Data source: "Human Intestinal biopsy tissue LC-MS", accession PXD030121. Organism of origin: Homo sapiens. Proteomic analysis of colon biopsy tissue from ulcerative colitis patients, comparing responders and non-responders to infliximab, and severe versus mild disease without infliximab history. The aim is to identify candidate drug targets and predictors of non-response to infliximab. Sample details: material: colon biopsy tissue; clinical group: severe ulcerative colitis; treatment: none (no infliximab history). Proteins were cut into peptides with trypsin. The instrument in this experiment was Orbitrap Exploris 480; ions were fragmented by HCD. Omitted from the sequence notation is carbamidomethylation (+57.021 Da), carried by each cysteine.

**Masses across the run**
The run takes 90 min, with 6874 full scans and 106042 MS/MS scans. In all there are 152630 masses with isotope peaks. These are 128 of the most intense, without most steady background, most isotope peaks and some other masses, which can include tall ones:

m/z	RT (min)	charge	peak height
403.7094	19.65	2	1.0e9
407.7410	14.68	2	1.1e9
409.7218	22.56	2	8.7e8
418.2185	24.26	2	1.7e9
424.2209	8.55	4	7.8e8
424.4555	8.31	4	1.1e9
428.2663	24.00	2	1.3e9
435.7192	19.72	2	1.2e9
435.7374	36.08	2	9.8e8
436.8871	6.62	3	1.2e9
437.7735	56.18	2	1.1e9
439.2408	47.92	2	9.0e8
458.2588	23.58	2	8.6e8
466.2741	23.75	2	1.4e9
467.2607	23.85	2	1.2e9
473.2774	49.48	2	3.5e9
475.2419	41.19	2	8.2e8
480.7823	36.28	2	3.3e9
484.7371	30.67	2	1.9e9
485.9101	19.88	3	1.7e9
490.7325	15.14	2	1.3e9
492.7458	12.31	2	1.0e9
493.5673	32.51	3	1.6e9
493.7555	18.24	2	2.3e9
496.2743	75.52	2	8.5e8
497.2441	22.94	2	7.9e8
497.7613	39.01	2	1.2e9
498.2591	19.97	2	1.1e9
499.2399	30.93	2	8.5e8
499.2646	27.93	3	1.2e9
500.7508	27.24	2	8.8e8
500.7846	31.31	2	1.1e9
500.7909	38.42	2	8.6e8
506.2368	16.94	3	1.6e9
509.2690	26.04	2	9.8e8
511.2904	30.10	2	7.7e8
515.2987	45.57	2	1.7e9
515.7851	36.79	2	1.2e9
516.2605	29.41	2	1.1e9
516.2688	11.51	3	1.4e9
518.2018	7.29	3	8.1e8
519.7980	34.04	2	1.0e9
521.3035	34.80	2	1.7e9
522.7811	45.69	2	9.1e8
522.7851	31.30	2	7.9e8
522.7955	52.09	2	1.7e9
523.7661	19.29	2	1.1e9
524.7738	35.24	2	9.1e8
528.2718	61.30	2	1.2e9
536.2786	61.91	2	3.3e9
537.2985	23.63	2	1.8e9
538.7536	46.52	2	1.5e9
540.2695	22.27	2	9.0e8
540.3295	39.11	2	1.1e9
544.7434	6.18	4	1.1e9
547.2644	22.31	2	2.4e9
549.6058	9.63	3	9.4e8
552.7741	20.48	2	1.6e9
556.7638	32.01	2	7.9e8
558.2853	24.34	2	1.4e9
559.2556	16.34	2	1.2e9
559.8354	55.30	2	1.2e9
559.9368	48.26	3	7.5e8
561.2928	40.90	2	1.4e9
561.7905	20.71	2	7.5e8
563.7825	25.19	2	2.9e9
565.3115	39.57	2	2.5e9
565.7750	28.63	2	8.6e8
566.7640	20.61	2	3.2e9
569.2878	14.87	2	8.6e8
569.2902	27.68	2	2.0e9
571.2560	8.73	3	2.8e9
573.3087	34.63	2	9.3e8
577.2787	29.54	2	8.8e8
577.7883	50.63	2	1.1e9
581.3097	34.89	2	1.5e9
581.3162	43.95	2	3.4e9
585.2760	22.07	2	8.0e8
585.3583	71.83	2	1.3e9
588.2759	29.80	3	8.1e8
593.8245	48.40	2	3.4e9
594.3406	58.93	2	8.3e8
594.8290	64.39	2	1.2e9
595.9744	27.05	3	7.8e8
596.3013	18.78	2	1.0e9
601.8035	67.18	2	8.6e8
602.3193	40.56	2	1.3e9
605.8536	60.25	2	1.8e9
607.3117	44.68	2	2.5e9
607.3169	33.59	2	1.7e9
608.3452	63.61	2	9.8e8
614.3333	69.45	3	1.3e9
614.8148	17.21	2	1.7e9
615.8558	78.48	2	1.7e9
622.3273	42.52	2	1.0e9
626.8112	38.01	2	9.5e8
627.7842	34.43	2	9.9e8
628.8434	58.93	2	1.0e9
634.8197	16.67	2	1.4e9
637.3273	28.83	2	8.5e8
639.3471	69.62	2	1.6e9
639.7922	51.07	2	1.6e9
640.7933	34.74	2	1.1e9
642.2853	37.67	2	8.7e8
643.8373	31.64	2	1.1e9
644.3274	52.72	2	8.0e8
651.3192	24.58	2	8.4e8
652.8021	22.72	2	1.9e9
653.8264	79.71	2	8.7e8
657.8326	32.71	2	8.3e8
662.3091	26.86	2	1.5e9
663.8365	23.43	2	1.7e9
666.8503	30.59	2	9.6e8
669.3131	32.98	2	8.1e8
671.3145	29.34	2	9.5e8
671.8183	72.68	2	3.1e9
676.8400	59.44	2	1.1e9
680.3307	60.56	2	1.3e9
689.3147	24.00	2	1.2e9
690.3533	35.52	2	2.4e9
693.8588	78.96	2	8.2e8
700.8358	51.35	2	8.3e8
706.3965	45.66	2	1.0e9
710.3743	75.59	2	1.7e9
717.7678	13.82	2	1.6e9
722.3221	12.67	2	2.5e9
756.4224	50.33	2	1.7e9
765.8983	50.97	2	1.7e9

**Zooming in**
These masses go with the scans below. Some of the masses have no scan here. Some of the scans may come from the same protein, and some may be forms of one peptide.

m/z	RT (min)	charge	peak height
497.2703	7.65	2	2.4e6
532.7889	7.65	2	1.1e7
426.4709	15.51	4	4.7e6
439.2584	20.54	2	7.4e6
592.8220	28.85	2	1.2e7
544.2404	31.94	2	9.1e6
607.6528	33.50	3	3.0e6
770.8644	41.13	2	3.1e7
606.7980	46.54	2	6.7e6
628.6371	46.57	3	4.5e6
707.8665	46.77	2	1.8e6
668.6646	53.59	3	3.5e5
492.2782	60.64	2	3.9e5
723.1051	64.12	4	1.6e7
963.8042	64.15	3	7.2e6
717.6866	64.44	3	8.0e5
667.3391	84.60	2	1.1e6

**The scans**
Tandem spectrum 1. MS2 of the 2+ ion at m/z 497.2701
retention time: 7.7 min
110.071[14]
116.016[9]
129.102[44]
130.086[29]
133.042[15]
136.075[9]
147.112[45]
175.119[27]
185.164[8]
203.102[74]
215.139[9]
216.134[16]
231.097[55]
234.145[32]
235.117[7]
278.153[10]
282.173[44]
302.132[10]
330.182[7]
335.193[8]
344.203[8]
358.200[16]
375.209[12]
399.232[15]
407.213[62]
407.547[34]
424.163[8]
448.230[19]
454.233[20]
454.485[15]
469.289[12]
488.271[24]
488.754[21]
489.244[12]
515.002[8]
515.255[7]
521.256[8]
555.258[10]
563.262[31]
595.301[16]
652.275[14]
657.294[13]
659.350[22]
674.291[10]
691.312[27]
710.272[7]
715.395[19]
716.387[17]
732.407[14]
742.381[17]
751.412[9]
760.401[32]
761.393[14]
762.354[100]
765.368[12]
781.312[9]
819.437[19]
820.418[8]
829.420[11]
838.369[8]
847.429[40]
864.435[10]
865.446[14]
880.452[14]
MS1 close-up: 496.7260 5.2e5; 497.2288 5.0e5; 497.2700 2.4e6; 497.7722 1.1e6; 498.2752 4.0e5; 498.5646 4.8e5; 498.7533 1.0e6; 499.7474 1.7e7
Matched peaks: 147.112 y1, 234.145 y2, 335.193 y3, 595.301 y5, 751.412 y6, 880.452 y7, 399.232 b3, 659.350 b5, 330.182 b5^2+, 760.401 b6, 847.429 b7, 129.102 y1-H2O, 130.086 y1-NH3, 216.134 y2-H2O, 742.381 b6-H2O, 829.420 b7-H2O, 215.139 a2, 732.407 a6, 819.437 a7, 488.271 p-H2O^2+, 488.754 p-NH3^2+, 136.075 Imm-Y
Peptide: LERPYTSK (99%)
Protein: N-acetylneuraminate-9-phosphate synthase (NANS, Q9NR45)

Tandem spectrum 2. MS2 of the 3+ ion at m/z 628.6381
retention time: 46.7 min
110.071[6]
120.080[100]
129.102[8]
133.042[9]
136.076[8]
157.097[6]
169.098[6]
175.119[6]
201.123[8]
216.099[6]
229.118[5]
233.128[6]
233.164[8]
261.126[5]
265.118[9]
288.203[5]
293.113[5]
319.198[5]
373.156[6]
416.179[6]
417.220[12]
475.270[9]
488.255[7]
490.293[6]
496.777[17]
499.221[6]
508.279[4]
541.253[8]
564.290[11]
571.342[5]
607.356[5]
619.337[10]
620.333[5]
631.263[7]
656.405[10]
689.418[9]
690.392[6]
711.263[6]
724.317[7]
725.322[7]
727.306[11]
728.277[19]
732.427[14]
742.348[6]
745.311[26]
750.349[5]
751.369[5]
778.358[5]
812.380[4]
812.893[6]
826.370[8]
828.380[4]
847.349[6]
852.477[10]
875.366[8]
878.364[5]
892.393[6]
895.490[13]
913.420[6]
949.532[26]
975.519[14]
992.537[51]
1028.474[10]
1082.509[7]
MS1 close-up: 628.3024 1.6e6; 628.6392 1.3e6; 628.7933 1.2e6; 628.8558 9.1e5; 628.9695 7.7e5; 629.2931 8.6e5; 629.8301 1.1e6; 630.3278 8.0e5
Matched peaks: 319.198 y3, 490.293 y4, 619.337 y5, 732.427 y6, 895.490 y7, 992.537 y8, 496.777 y8^2+, 157.097 b2, 416.179 b5, 631.263 b7, 745.311 b8, 892.393 b9, 201.123 y2-NH3, 975.519 y8-NH3, 488.255 y8-NH3^2+, 812.380 y14-NH3^2+, 499.221 b6-H2O, 727.306 b8-H2O, 728.277 b8-NH3, 875.366 b9-NH3, 129.102 a2, 216.099 int(TN), 233.128 int(PY-CO), 261.126 int(PY), 120.080 Imm-F, 136.076 Imm-Y
Peptide: VGSGDTNNFPYLEK(+43.01)TAK (90%)
Protein: N-acetylneuraminate-9-phosphate synthase (NANS, Q9NR45)

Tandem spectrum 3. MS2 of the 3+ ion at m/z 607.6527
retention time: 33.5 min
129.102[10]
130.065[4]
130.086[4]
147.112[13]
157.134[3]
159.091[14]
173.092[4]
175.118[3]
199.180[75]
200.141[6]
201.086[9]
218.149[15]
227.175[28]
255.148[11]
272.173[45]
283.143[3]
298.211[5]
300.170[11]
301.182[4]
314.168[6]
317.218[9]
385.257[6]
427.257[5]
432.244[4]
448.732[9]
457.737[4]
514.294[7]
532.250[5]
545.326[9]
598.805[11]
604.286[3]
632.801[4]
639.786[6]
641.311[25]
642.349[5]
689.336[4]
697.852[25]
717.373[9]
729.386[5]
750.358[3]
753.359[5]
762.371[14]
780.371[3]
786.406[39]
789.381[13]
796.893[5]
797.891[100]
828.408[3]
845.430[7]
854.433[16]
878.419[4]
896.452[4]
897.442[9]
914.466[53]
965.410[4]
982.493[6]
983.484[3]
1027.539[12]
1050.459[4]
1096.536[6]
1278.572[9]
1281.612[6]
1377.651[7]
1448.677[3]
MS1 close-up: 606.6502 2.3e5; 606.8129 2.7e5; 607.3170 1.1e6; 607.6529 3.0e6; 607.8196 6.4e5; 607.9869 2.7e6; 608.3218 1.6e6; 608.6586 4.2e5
Matched peaks: 147.112 y1, 218.149 y2, 317.218 y3, 432.244 y4, 545.326 y5, 717.373 y7, 845.430 y8, 982.493 y9, 1096.536 y10, 1281.612 y12, 641.311 y12^2+, 697.852 y13^2+, 762.371 y14^2+, 797.891 y15^2+, 854.433 y16^2+, 227.175 b2, 298.211 b3, 427.257 b4, 129.102 y1-H2O, 130.086 y1-NH3, 642.349 y6-H2O, 828.408 y8-NH3, 604.286 y11-NH3^2+, 632.801 y12-NH3^2+, 689.336 y13-NH3^2+, 753.359 y14-H2O^2+, 789.381 y15-NH3^2+, 199.180 a2, 173.092 int(AE-CO), 201.086 int(AE), 314.168 int(IAE)
Peptide: IIAEIGQNHQGDLDVAK (99%)
Protein: N-acetylneuraminate-9-phosphate synthase (NANS, Q9NR45)

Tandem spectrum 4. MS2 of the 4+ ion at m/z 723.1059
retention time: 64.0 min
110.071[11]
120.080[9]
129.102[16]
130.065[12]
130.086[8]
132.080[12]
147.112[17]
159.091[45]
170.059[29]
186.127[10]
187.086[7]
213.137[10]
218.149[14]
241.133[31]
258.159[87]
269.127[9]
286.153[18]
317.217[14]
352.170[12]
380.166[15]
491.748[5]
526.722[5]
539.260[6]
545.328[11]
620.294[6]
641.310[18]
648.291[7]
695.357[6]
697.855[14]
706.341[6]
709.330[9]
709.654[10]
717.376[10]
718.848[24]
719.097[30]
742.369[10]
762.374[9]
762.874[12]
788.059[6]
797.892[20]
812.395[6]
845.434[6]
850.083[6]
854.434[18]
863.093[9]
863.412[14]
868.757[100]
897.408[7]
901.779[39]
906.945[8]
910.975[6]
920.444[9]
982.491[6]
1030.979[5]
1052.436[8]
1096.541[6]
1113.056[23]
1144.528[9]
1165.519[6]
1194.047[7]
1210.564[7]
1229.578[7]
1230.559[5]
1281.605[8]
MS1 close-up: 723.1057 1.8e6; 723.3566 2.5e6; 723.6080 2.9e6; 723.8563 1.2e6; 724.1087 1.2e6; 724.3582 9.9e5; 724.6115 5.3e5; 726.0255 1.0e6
Relative to scan 3, this peptide measures about 1068.46 Da heavier. Recurring here: that scan's y8, y9, y10, y12, y12^2+, y13^2+, y15^2+ and y16^2+.
Matched peaks: 147.112 y1, 218.149 y2, 317.217 y3, 545.328 y5, 717.376 y7, 845.434 y8, 982.491 y9, 491.748 y9^2+, 1096.541 y10, 1281.605 y12, 641.310 y12^2+, 697.855 y13^2+, 797.892 y15^2+, 854.434 y16^2+, 910.975 y17^2+, 1113.056 y20^2+, 742.369 y20^3+, 788.059 y21^3+, 868.757 y24^3+, 901.779 y25^3+, 286.153 b2, 762.374 b7, 1229.578 b22^2+, 129.102 y1-H2O, 130.086 y1-NH3, 648.291 b6-NH3, 1052.436 b9-NH3, 526.722 b9-NH3^2+, 1165.519 b10-NH3, 258.159 a2, 718.848 p-NH3^4+, 380.166 int(QNH), 110.071 Imm-H, 120.080 Imm-F, 159.091 Imm-W, 719.097 p-NH3^4+ isotope
Peptide: WVGGQHPCFIIAEIGQNHQGDLDVAK (99%)
Protein: N-acetylneuraminate-9-phosphate synthase (NANS, Q9NR45)

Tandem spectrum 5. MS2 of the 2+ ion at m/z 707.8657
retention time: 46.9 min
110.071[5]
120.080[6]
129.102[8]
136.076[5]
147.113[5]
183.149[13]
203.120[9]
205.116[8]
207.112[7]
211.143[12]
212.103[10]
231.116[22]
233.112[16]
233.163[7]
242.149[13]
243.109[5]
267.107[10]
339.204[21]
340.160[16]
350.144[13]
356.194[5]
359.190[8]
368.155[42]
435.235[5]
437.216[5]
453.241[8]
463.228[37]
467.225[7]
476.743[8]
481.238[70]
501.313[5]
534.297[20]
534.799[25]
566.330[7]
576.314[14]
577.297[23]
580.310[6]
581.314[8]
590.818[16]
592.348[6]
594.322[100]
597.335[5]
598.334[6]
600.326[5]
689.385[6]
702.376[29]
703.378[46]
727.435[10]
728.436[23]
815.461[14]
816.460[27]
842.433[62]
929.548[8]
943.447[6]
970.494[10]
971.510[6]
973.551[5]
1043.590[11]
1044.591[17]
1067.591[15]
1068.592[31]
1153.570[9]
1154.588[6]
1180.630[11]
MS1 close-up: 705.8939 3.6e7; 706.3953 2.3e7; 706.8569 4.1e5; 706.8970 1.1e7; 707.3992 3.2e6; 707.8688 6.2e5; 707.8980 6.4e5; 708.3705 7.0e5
Matched peaks: 501.313 y4, 842.433 y7, 970.494 y8, 1180.630 y10, 590.818 y10^2+, 598.334 y5-H2O, 476.743 y8-H2O^2+, 207.112 a2, 136.076 Imm-Y
Peptide: AYPLQPEDVNLR (65%) or none of these (35%)
Protein: N-acetylneuraminate-9-phosphate synthase (NANS, Q9NR45), if the peptide is right

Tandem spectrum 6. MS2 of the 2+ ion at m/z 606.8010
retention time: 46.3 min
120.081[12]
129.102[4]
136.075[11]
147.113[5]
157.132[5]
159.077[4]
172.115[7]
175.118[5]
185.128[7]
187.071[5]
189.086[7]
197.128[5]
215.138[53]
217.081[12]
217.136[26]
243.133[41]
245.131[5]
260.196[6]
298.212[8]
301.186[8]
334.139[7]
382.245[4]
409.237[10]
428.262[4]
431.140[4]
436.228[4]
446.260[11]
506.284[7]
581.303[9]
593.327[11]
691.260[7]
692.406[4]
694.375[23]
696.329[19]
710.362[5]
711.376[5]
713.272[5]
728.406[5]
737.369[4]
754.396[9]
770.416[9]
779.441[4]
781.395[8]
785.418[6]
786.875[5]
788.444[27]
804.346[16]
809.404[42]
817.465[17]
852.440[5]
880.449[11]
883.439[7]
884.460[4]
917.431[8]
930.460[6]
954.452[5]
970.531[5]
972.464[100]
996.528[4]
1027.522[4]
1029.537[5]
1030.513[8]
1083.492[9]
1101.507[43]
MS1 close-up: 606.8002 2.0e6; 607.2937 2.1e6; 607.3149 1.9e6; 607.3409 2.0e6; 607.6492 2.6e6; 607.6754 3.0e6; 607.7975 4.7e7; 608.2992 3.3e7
Matched peaks: 175.118 y1, 436.228 y3, 754.396 y5, 883.439 y6, 996.528 y7, 217.081 b2, 737.369 y5-NH3, 189.086 a2, 120.081 Imm-F
Peptide: SELEFK(+43.01)FNR (40%) or none of these (60%)
Protein: N-acetylneuraminate-9-phosphate synthase (NANS, Q9NR45), if the peptide is right

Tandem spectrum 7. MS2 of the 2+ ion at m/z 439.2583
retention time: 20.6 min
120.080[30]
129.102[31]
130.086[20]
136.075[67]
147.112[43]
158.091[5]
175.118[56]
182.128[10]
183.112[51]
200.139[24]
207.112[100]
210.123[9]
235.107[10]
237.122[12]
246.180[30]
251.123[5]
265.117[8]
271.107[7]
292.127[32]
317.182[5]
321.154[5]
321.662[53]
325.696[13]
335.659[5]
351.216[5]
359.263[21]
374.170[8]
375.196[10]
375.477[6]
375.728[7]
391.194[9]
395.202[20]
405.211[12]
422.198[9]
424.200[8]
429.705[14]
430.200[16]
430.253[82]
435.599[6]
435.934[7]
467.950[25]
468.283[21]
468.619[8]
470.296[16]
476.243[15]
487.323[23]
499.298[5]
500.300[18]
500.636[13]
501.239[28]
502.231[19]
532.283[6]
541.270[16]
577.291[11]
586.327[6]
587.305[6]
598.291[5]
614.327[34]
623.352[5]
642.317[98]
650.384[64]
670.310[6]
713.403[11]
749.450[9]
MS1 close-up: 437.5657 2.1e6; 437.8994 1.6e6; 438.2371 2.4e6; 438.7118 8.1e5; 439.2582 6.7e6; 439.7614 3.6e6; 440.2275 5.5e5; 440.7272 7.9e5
Matched peaks: 147.112 y1, 246.180 y2, 359.263 y3, 487.323 y4, 650.384 y5, 325.696 y5^2+, 749.450 y6, 391.194 b3, 129.102 y1-H2O, 130.086 y1-NH3, 470.296 y4-NH3, 317.182 y5-NH3^2+, 210.123 b2-H2O, 374.170 b3-NH3, 501.239 b4-H2O, 502.231 b4-NH3, 614.327 b5-H2O, 200.139 a2, 430.253 p-H2O^2+, 292.127 int(YQ), 405.211 int(YQI), 136.075 Imm-Y
Peptide: QVYQIVK (99%)
Protein: N-acetylneuraminate-9-phosphate synthase (NANS, Q9NR45)

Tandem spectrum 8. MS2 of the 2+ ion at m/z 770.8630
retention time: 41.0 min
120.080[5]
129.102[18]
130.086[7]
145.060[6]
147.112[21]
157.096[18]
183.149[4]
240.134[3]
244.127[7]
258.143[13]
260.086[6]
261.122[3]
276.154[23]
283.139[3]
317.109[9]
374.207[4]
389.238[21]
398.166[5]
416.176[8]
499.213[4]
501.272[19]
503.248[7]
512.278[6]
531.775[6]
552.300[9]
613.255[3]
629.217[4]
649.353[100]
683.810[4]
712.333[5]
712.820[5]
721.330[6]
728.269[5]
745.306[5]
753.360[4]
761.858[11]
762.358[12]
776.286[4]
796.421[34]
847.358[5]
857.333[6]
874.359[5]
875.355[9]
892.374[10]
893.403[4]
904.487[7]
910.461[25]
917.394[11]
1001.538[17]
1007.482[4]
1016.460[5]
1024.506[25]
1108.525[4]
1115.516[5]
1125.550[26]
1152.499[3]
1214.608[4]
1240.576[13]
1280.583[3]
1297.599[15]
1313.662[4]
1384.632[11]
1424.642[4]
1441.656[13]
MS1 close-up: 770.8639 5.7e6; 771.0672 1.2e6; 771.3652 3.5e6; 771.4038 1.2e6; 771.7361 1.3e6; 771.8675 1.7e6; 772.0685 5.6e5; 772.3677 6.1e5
Relative to scan 2, this peptide measures about 343.18 Da lighter. Recurring here: that scan's b2, b5, b8 and b9. Moved by the same mass: scan 2's y4 to 147.112 (y1 here), y5 to 276.154 (y2 here), y6 to 389.238 (y3 here), y7 to 552.300 (y4 here), y8 to 649.353 (y5 here).
Matched peaks: 147.112 y1, 276.154 y2, 389.238 y3, 552.300 y4, 649.353 y5, 796.421 y6, 910.461 y7, 1024.506 y8, 1125.550 y9, 1240.576 y10, 1297.599 y11, 1384.632 y12, 1441.656 y13, 721.330 y13^2+, 157.096 b2, 244.127 b3, 416.176 b5, 745.306 b8, 892.374 b9, 1152.499 b11, 130.086 y1-NH3, 258.143 y2-H2O, 1007.482 y8-NH3, 1108.525 y9-NH3, 1280.583 y11-NH3, 683.810 y12-H2O^2+, 712.820 y13-NH3^2+, 283.139 b4-H2O, 398.166 b5-H2O, 499.213 b6-H2O, 613.255 b7-H2O, 874.359 b9-H2O, 875.355 b9-NH3, 129.102 a2, 761.858 p-H2O^2+, 762.358 p-NH3^2+, 145.060 int(GS), 260.086 int(SGD), 261.122 int(PY), 317.109 int(GSGD), 374.207 int(PYL), 503.248 int(PYLE), 120.080 Imm-F
Peptide: VGSGDTNNFPYLEK (99%)
Protein: N-acetylneuraminate-9-phosphate synthase (NANS, Q9NR45)

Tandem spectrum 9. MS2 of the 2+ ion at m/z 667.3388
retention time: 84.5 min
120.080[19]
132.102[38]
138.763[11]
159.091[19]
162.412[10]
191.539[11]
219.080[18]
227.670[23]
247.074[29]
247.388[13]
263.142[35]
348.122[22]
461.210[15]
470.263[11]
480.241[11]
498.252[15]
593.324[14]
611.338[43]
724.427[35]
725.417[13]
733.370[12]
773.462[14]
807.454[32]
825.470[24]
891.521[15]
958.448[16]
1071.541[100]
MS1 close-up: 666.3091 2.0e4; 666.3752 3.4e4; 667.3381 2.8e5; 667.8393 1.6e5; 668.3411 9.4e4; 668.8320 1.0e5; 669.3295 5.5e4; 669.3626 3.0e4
Matched peaks: 132.102 y1, 263.142 y2, 498.252 b5, 611.338 b6, 724.427 b7, 825.470 b8, 1071.541 b10, 480.241 b5-H2O, 593.324 b6-H2O, 807.454 b8-H2O, 470.263 a5, 219.080 int(MD-CO), 247.074 int(MD), 348.122 int(TMD)
Peptide: IPEGTILTMDML (99%)
Protein: N-acetylneuraminate-9-phosphate synthase (NANS, Q9NR45)

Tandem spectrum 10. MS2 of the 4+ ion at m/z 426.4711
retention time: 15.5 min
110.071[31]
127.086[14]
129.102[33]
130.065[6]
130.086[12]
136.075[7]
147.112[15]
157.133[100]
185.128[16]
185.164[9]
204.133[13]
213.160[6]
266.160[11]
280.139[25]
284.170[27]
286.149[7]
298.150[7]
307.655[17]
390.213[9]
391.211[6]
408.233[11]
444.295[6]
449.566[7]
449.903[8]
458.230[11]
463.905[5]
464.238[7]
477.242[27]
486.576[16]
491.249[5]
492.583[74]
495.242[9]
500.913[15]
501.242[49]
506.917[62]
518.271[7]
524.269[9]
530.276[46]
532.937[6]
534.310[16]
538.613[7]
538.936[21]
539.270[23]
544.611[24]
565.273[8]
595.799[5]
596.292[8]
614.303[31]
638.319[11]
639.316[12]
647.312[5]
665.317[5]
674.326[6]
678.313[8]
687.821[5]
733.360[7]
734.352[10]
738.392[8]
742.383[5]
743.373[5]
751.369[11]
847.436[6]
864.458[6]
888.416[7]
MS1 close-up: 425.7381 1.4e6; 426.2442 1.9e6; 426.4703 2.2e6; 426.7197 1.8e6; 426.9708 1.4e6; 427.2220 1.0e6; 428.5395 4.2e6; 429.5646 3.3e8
Matched peaks: 147.112 y1, 204.133 y2, 390.213 y3, 477.242 y4, 614.303 y5, 307.655 y5^2+, 463.905 y11^3+, 506.917 y12^3+, 544.611 y13^3+, 185.128 b2, 129.102 y1-H2O, 130.086 y1-NH3, 596.292 y5-H2O, 157.133 a2, 286.149 int(ER), 518.271 int(RPYT), 110.071 Imm-H, 136.075 Imm-Y, 464.238 y11^3+ isotope
Peptide: ALERPYTSK(+43.01)HSWGK (50%) or (+43.01)-ALERPYTSKHSWGK (15%) or none of these (35%)
Protein: N-acetylneuraminate-9-phosphate synthase (NANS, Q9NR45), if the peptide is right

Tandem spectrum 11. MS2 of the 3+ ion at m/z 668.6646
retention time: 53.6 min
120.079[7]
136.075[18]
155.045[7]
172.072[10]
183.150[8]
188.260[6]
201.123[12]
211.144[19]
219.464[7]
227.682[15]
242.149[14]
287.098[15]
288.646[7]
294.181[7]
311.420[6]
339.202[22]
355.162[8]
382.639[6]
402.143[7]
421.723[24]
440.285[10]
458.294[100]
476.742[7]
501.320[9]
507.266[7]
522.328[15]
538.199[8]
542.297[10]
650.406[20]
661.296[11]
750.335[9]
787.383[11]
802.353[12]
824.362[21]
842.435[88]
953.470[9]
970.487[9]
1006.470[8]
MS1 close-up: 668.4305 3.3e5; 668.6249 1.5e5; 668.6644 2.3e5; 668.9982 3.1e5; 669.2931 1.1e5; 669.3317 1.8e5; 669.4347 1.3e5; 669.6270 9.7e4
Matched peaks: 501.320 y4, 842.435 y7, 421.723 y7^2+, 970.487 y8, 542.297 y9^2+, 242.149 b2, 661.296 b6, 824.362 b7, 953.470 y8-NH3, 476.742 y8-H2O^2+, 339.202 int(PLQ), 355.162 int(QPE), 136.075 Imm-Y
Peptide: LQCTSAYPLQPEDVNLR (90%)
Protein: N-acetylneuraminate-9-phosphate synthase (NANS, Q9NR45)

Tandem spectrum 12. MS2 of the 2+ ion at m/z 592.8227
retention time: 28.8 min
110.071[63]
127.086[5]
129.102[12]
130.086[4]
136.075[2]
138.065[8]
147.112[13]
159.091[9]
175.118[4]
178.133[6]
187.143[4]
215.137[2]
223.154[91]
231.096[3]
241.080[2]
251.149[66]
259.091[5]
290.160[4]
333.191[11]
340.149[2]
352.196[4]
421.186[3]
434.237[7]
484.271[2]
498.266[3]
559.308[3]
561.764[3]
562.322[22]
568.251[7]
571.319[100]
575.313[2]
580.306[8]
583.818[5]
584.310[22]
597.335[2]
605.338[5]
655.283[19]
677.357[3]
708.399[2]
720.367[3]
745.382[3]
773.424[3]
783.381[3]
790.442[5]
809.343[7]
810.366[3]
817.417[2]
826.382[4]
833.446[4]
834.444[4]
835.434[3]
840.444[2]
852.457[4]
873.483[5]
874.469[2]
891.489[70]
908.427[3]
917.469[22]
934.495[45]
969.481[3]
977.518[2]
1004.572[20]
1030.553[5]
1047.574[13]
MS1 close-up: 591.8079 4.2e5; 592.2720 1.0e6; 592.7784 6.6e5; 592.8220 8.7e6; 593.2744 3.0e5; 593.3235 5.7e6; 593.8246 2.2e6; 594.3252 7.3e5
Matched peaks: 147.112 y1, 333.191 y2, 434.237 y3, 605.338 y4, 720.367 y5, 833.446 y6, 934.495 y7, 1047.574 y8, 251.149 b2, 352.196 b3, 580.306 b5, 852.457 b7, 129.102 y1-H2O, 130.086 y1-NH3, 917.469 y7-NH3, 1030.553 y8-NH3, 834.444 b7-H2O, 835.434 b7-NH3, 223.154 a2, 583.818 p-H2O^2+, 584.310 p-NH3^2+, 187.143 int(IT-CO), 215.137 int(IT), 110.071 Imm-H, 159.091 Imm-W
Peptide: HITLDK(+43.01)TWK (90%)
Protein: N-acetylneuraminate-9-phosphate synthase (NANS, Q9NR45)

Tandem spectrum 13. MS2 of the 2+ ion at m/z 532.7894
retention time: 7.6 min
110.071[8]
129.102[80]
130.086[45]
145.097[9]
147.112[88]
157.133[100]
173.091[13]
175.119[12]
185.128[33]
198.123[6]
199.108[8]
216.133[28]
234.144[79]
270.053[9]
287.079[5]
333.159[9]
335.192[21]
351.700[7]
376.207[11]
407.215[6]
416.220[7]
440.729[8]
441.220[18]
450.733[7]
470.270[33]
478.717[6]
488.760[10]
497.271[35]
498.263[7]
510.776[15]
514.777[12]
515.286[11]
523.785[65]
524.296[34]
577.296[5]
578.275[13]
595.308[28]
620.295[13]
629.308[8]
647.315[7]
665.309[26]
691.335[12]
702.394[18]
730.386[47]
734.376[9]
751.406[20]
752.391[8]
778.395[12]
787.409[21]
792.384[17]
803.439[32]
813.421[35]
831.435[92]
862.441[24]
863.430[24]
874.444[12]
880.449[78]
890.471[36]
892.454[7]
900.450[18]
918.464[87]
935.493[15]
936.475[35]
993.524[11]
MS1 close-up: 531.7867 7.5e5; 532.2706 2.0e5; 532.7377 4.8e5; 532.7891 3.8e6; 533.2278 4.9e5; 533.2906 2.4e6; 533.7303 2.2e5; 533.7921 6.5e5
Compared with scan 1, this peptide measures about 71.04 Da heavier. The two peak together, so the shorter may have broken off the longer in the ion source. Recurring here: that scan's y1, y2, y3, y5, y6 and y7. Moved by the same mass: that scan's b3 to 470.270 (b4 here), b5 to 730.386 (b6 here), b6 to 831.435 (b7 here), b7 to 918.464 (b8 here).
Matched peaks: 147.112 y1, 234.144 y2, 335.192 y3, 595.308 y5, 751.406 y6, 376.207 y6^2+, 880.449 y7, 440.729 y7^2+, 497.271 y8^2+, 185.128 b2, 470.270 b4, 730.386 b6, 831.435 b7, 416.220 b7^2+, 918.464 b8, 129.102 y1-H2O, 130.086 y1-NH3, 216.133 y2-H2O, 577.296 y5-H2O, 578.275 y5-NH3, 734.376 y6-NH3, 862.441 y7-H2O, 863.430 y7-NH3, 488.760 y8-NH3^2+, 813.421 b7-H2O, 407.215 b7-H2O^2+, 900.450 b8-H2O, 450.733 b8-H2O^2+, 157.133 a2, 702.394 a6, 803.439 a7, 890.471 a8, 523.785 p-H2O^2+
Peptide: ALERPYTSK (99%)
Protein: N-acetylneuraminate-9-phosphate synthase (NANS, Q9NR45)

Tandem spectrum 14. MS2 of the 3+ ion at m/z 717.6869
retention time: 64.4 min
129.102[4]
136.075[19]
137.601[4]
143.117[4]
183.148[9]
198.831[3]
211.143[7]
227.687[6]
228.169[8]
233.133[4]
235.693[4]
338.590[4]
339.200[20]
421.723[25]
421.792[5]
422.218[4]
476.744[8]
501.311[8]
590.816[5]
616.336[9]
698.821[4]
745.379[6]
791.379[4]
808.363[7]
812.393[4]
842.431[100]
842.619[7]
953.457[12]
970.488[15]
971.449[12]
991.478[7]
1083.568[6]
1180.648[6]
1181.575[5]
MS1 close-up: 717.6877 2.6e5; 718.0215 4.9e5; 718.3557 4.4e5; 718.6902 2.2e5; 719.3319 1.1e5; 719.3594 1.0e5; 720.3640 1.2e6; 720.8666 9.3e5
Against scan 11, this peptide measures about 147.07 Da heavier. Recurring here: that scan's y4, y7, y7^2+ and y8. Moved by the same mass: scan 11's b6 to 808.363 (b7 here).
Matched peaks: 501.311 y4, 616.336 y5, 745.379 y6, 842.431 y7, 421.723 y7^2+, 970.488 y8, 1083.568 y9, 590.816 y10^2+, 808.363 b7, 953.457 y8-NH3, 476.744 y8-H2O^2+, 183.148 int(PL-CO), 211.143 int(PL), 339.200 int(PLQ), 136.075 Imm-Y
Peptide: FLQCTSAYPLQPEDVNLR (90%)
Protein: N-acetylneuraminate-9-phosphate synthase (NANS, Q9NR45)

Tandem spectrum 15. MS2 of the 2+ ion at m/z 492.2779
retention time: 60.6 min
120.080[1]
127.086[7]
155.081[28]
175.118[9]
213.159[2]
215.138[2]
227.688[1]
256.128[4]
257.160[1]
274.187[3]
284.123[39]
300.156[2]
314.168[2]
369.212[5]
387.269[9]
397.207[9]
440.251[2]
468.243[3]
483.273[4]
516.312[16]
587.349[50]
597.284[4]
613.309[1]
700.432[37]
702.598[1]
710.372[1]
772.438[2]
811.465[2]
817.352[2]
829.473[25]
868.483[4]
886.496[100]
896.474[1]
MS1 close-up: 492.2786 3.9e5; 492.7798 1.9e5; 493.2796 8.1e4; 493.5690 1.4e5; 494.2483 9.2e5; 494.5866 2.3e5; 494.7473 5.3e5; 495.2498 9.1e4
Matched peaks: 175.118 y1, 274.187 y2, 387.269 y3, 516.312 y4, 587.349 y5, 700.432 y6, 829.473 y7, 886.496 y8, 155.081 b2, 284.123 b3, 397.207 b4, 468.243 b5, 597.284 b6, 710.372 b7, 257.160 y2-NH3, 811.465 y7-H2O, 868.483 y8-H2O, 127.086 a2, 256.128 a3, 369.212 a4, 440.251 a5, 483.273 p-H2O^2+, 213.159 int(LV), 300.156 int(GEL), 314.168 int(ELA)
Peptide: PGELAELVR (99%)
Protein: N-acetylneuraminate-9-phosphate synthase (NANS, Q9NR45)

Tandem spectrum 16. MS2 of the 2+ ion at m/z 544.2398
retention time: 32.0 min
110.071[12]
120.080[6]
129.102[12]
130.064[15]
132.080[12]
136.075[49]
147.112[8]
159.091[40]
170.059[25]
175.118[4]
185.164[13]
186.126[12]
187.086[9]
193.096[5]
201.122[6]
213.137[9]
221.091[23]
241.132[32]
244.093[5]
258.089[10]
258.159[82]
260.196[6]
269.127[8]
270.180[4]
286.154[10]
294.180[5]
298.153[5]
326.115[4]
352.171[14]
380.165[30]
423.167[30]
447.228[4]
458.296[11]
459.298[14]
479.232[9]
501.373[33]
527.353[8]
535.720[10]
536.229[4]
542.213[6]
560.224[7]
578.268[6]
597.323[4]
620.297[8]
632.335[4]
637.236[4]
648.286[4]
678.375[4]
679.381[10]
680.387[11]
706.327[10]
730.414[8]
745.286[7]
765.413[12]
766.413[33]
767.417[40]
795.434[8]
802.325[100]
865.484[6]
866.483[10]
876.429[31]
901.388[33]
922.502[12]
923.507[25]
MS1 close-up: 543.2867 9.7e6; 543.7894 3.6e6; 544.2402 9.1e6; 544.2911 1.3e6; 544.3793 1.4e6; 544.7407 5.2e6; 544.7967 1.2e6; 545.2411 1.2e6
Matched peaks: 326.115 y2, 423.167 y3, 560.224 y4, 802.325 y7, 901.388 y8, 286.154 b2, 542.213 y4-H2O, 648.286 b6-NH3, 258.159 a2, 535.720 p-NH3^2+, 380.165 int(GGQH), 110.071 Imm-H, 120.080 Imm-F, 159.091 Imm-W
Peptide: WVGGQHPCF (99%)
Protein: N-acetylneuraminate-9-phosphate synthase (NANS, Q9NR45)

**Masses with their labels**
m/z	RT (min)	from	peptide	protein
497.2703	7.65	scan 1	LERPYTSK	NANS
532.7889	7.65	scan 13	ALERPYTSK	NANS
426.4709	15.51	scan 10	ALERPYTSK(+43.01)HSWGK (uncertain)	NANS, if the peptide is right
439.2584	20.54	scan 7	QVYQIVK	NANS
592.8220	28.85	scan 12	HITLDK(+43.01)TWK	NANS
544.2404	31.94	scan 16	WVGGQHPCF	NANS
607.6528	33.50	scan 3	IIAEIGQNHQGDLDVAK	NANS
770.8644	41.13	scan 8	VGSGDTNNFPYLEK	NANS
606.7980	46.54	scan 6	SELEFK(+43.01)FNR (only a guess)	NANS, if the peptide is right
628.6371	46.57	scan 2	VGSGDTNNFPYLEK(+43.01)TAK	NANS
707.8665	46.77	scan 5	AYPLQPEDVNLR (uncertain)	NANS, if the peptide is right
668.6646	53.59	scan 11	LQCTSAYPLQPEDVNLR	NANS
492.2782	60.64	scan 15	PGELAELVR	NANS
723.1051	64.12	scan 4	WVGGQHPCFIIAEIGQNHQGDLDVAK	NANS
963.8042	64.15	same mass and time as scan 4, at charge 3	WVGGQHPCFIIAEIGQNHQGDLDVAK	NANS
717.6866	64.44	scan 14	FLQCTSAYPLQPEDVNLR	NANS
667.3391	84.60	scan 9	IPEGTILTMDML	NANS

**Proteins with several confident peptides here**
- Scans 1, 2, 3, 4, 7, 8, 9, 11, 12, 13, 14, 15 and 16: 13 peptides of N-acetylneuraminate-9-phosphate synthase (NANS, Q9NR45). These scans cover residues 12-37, 66-74, 132-148, 167-173, 181-198, 238-246, 256-264 and 301-312 of its 359 residues. Scans 5, 6 and 10 may belong here too.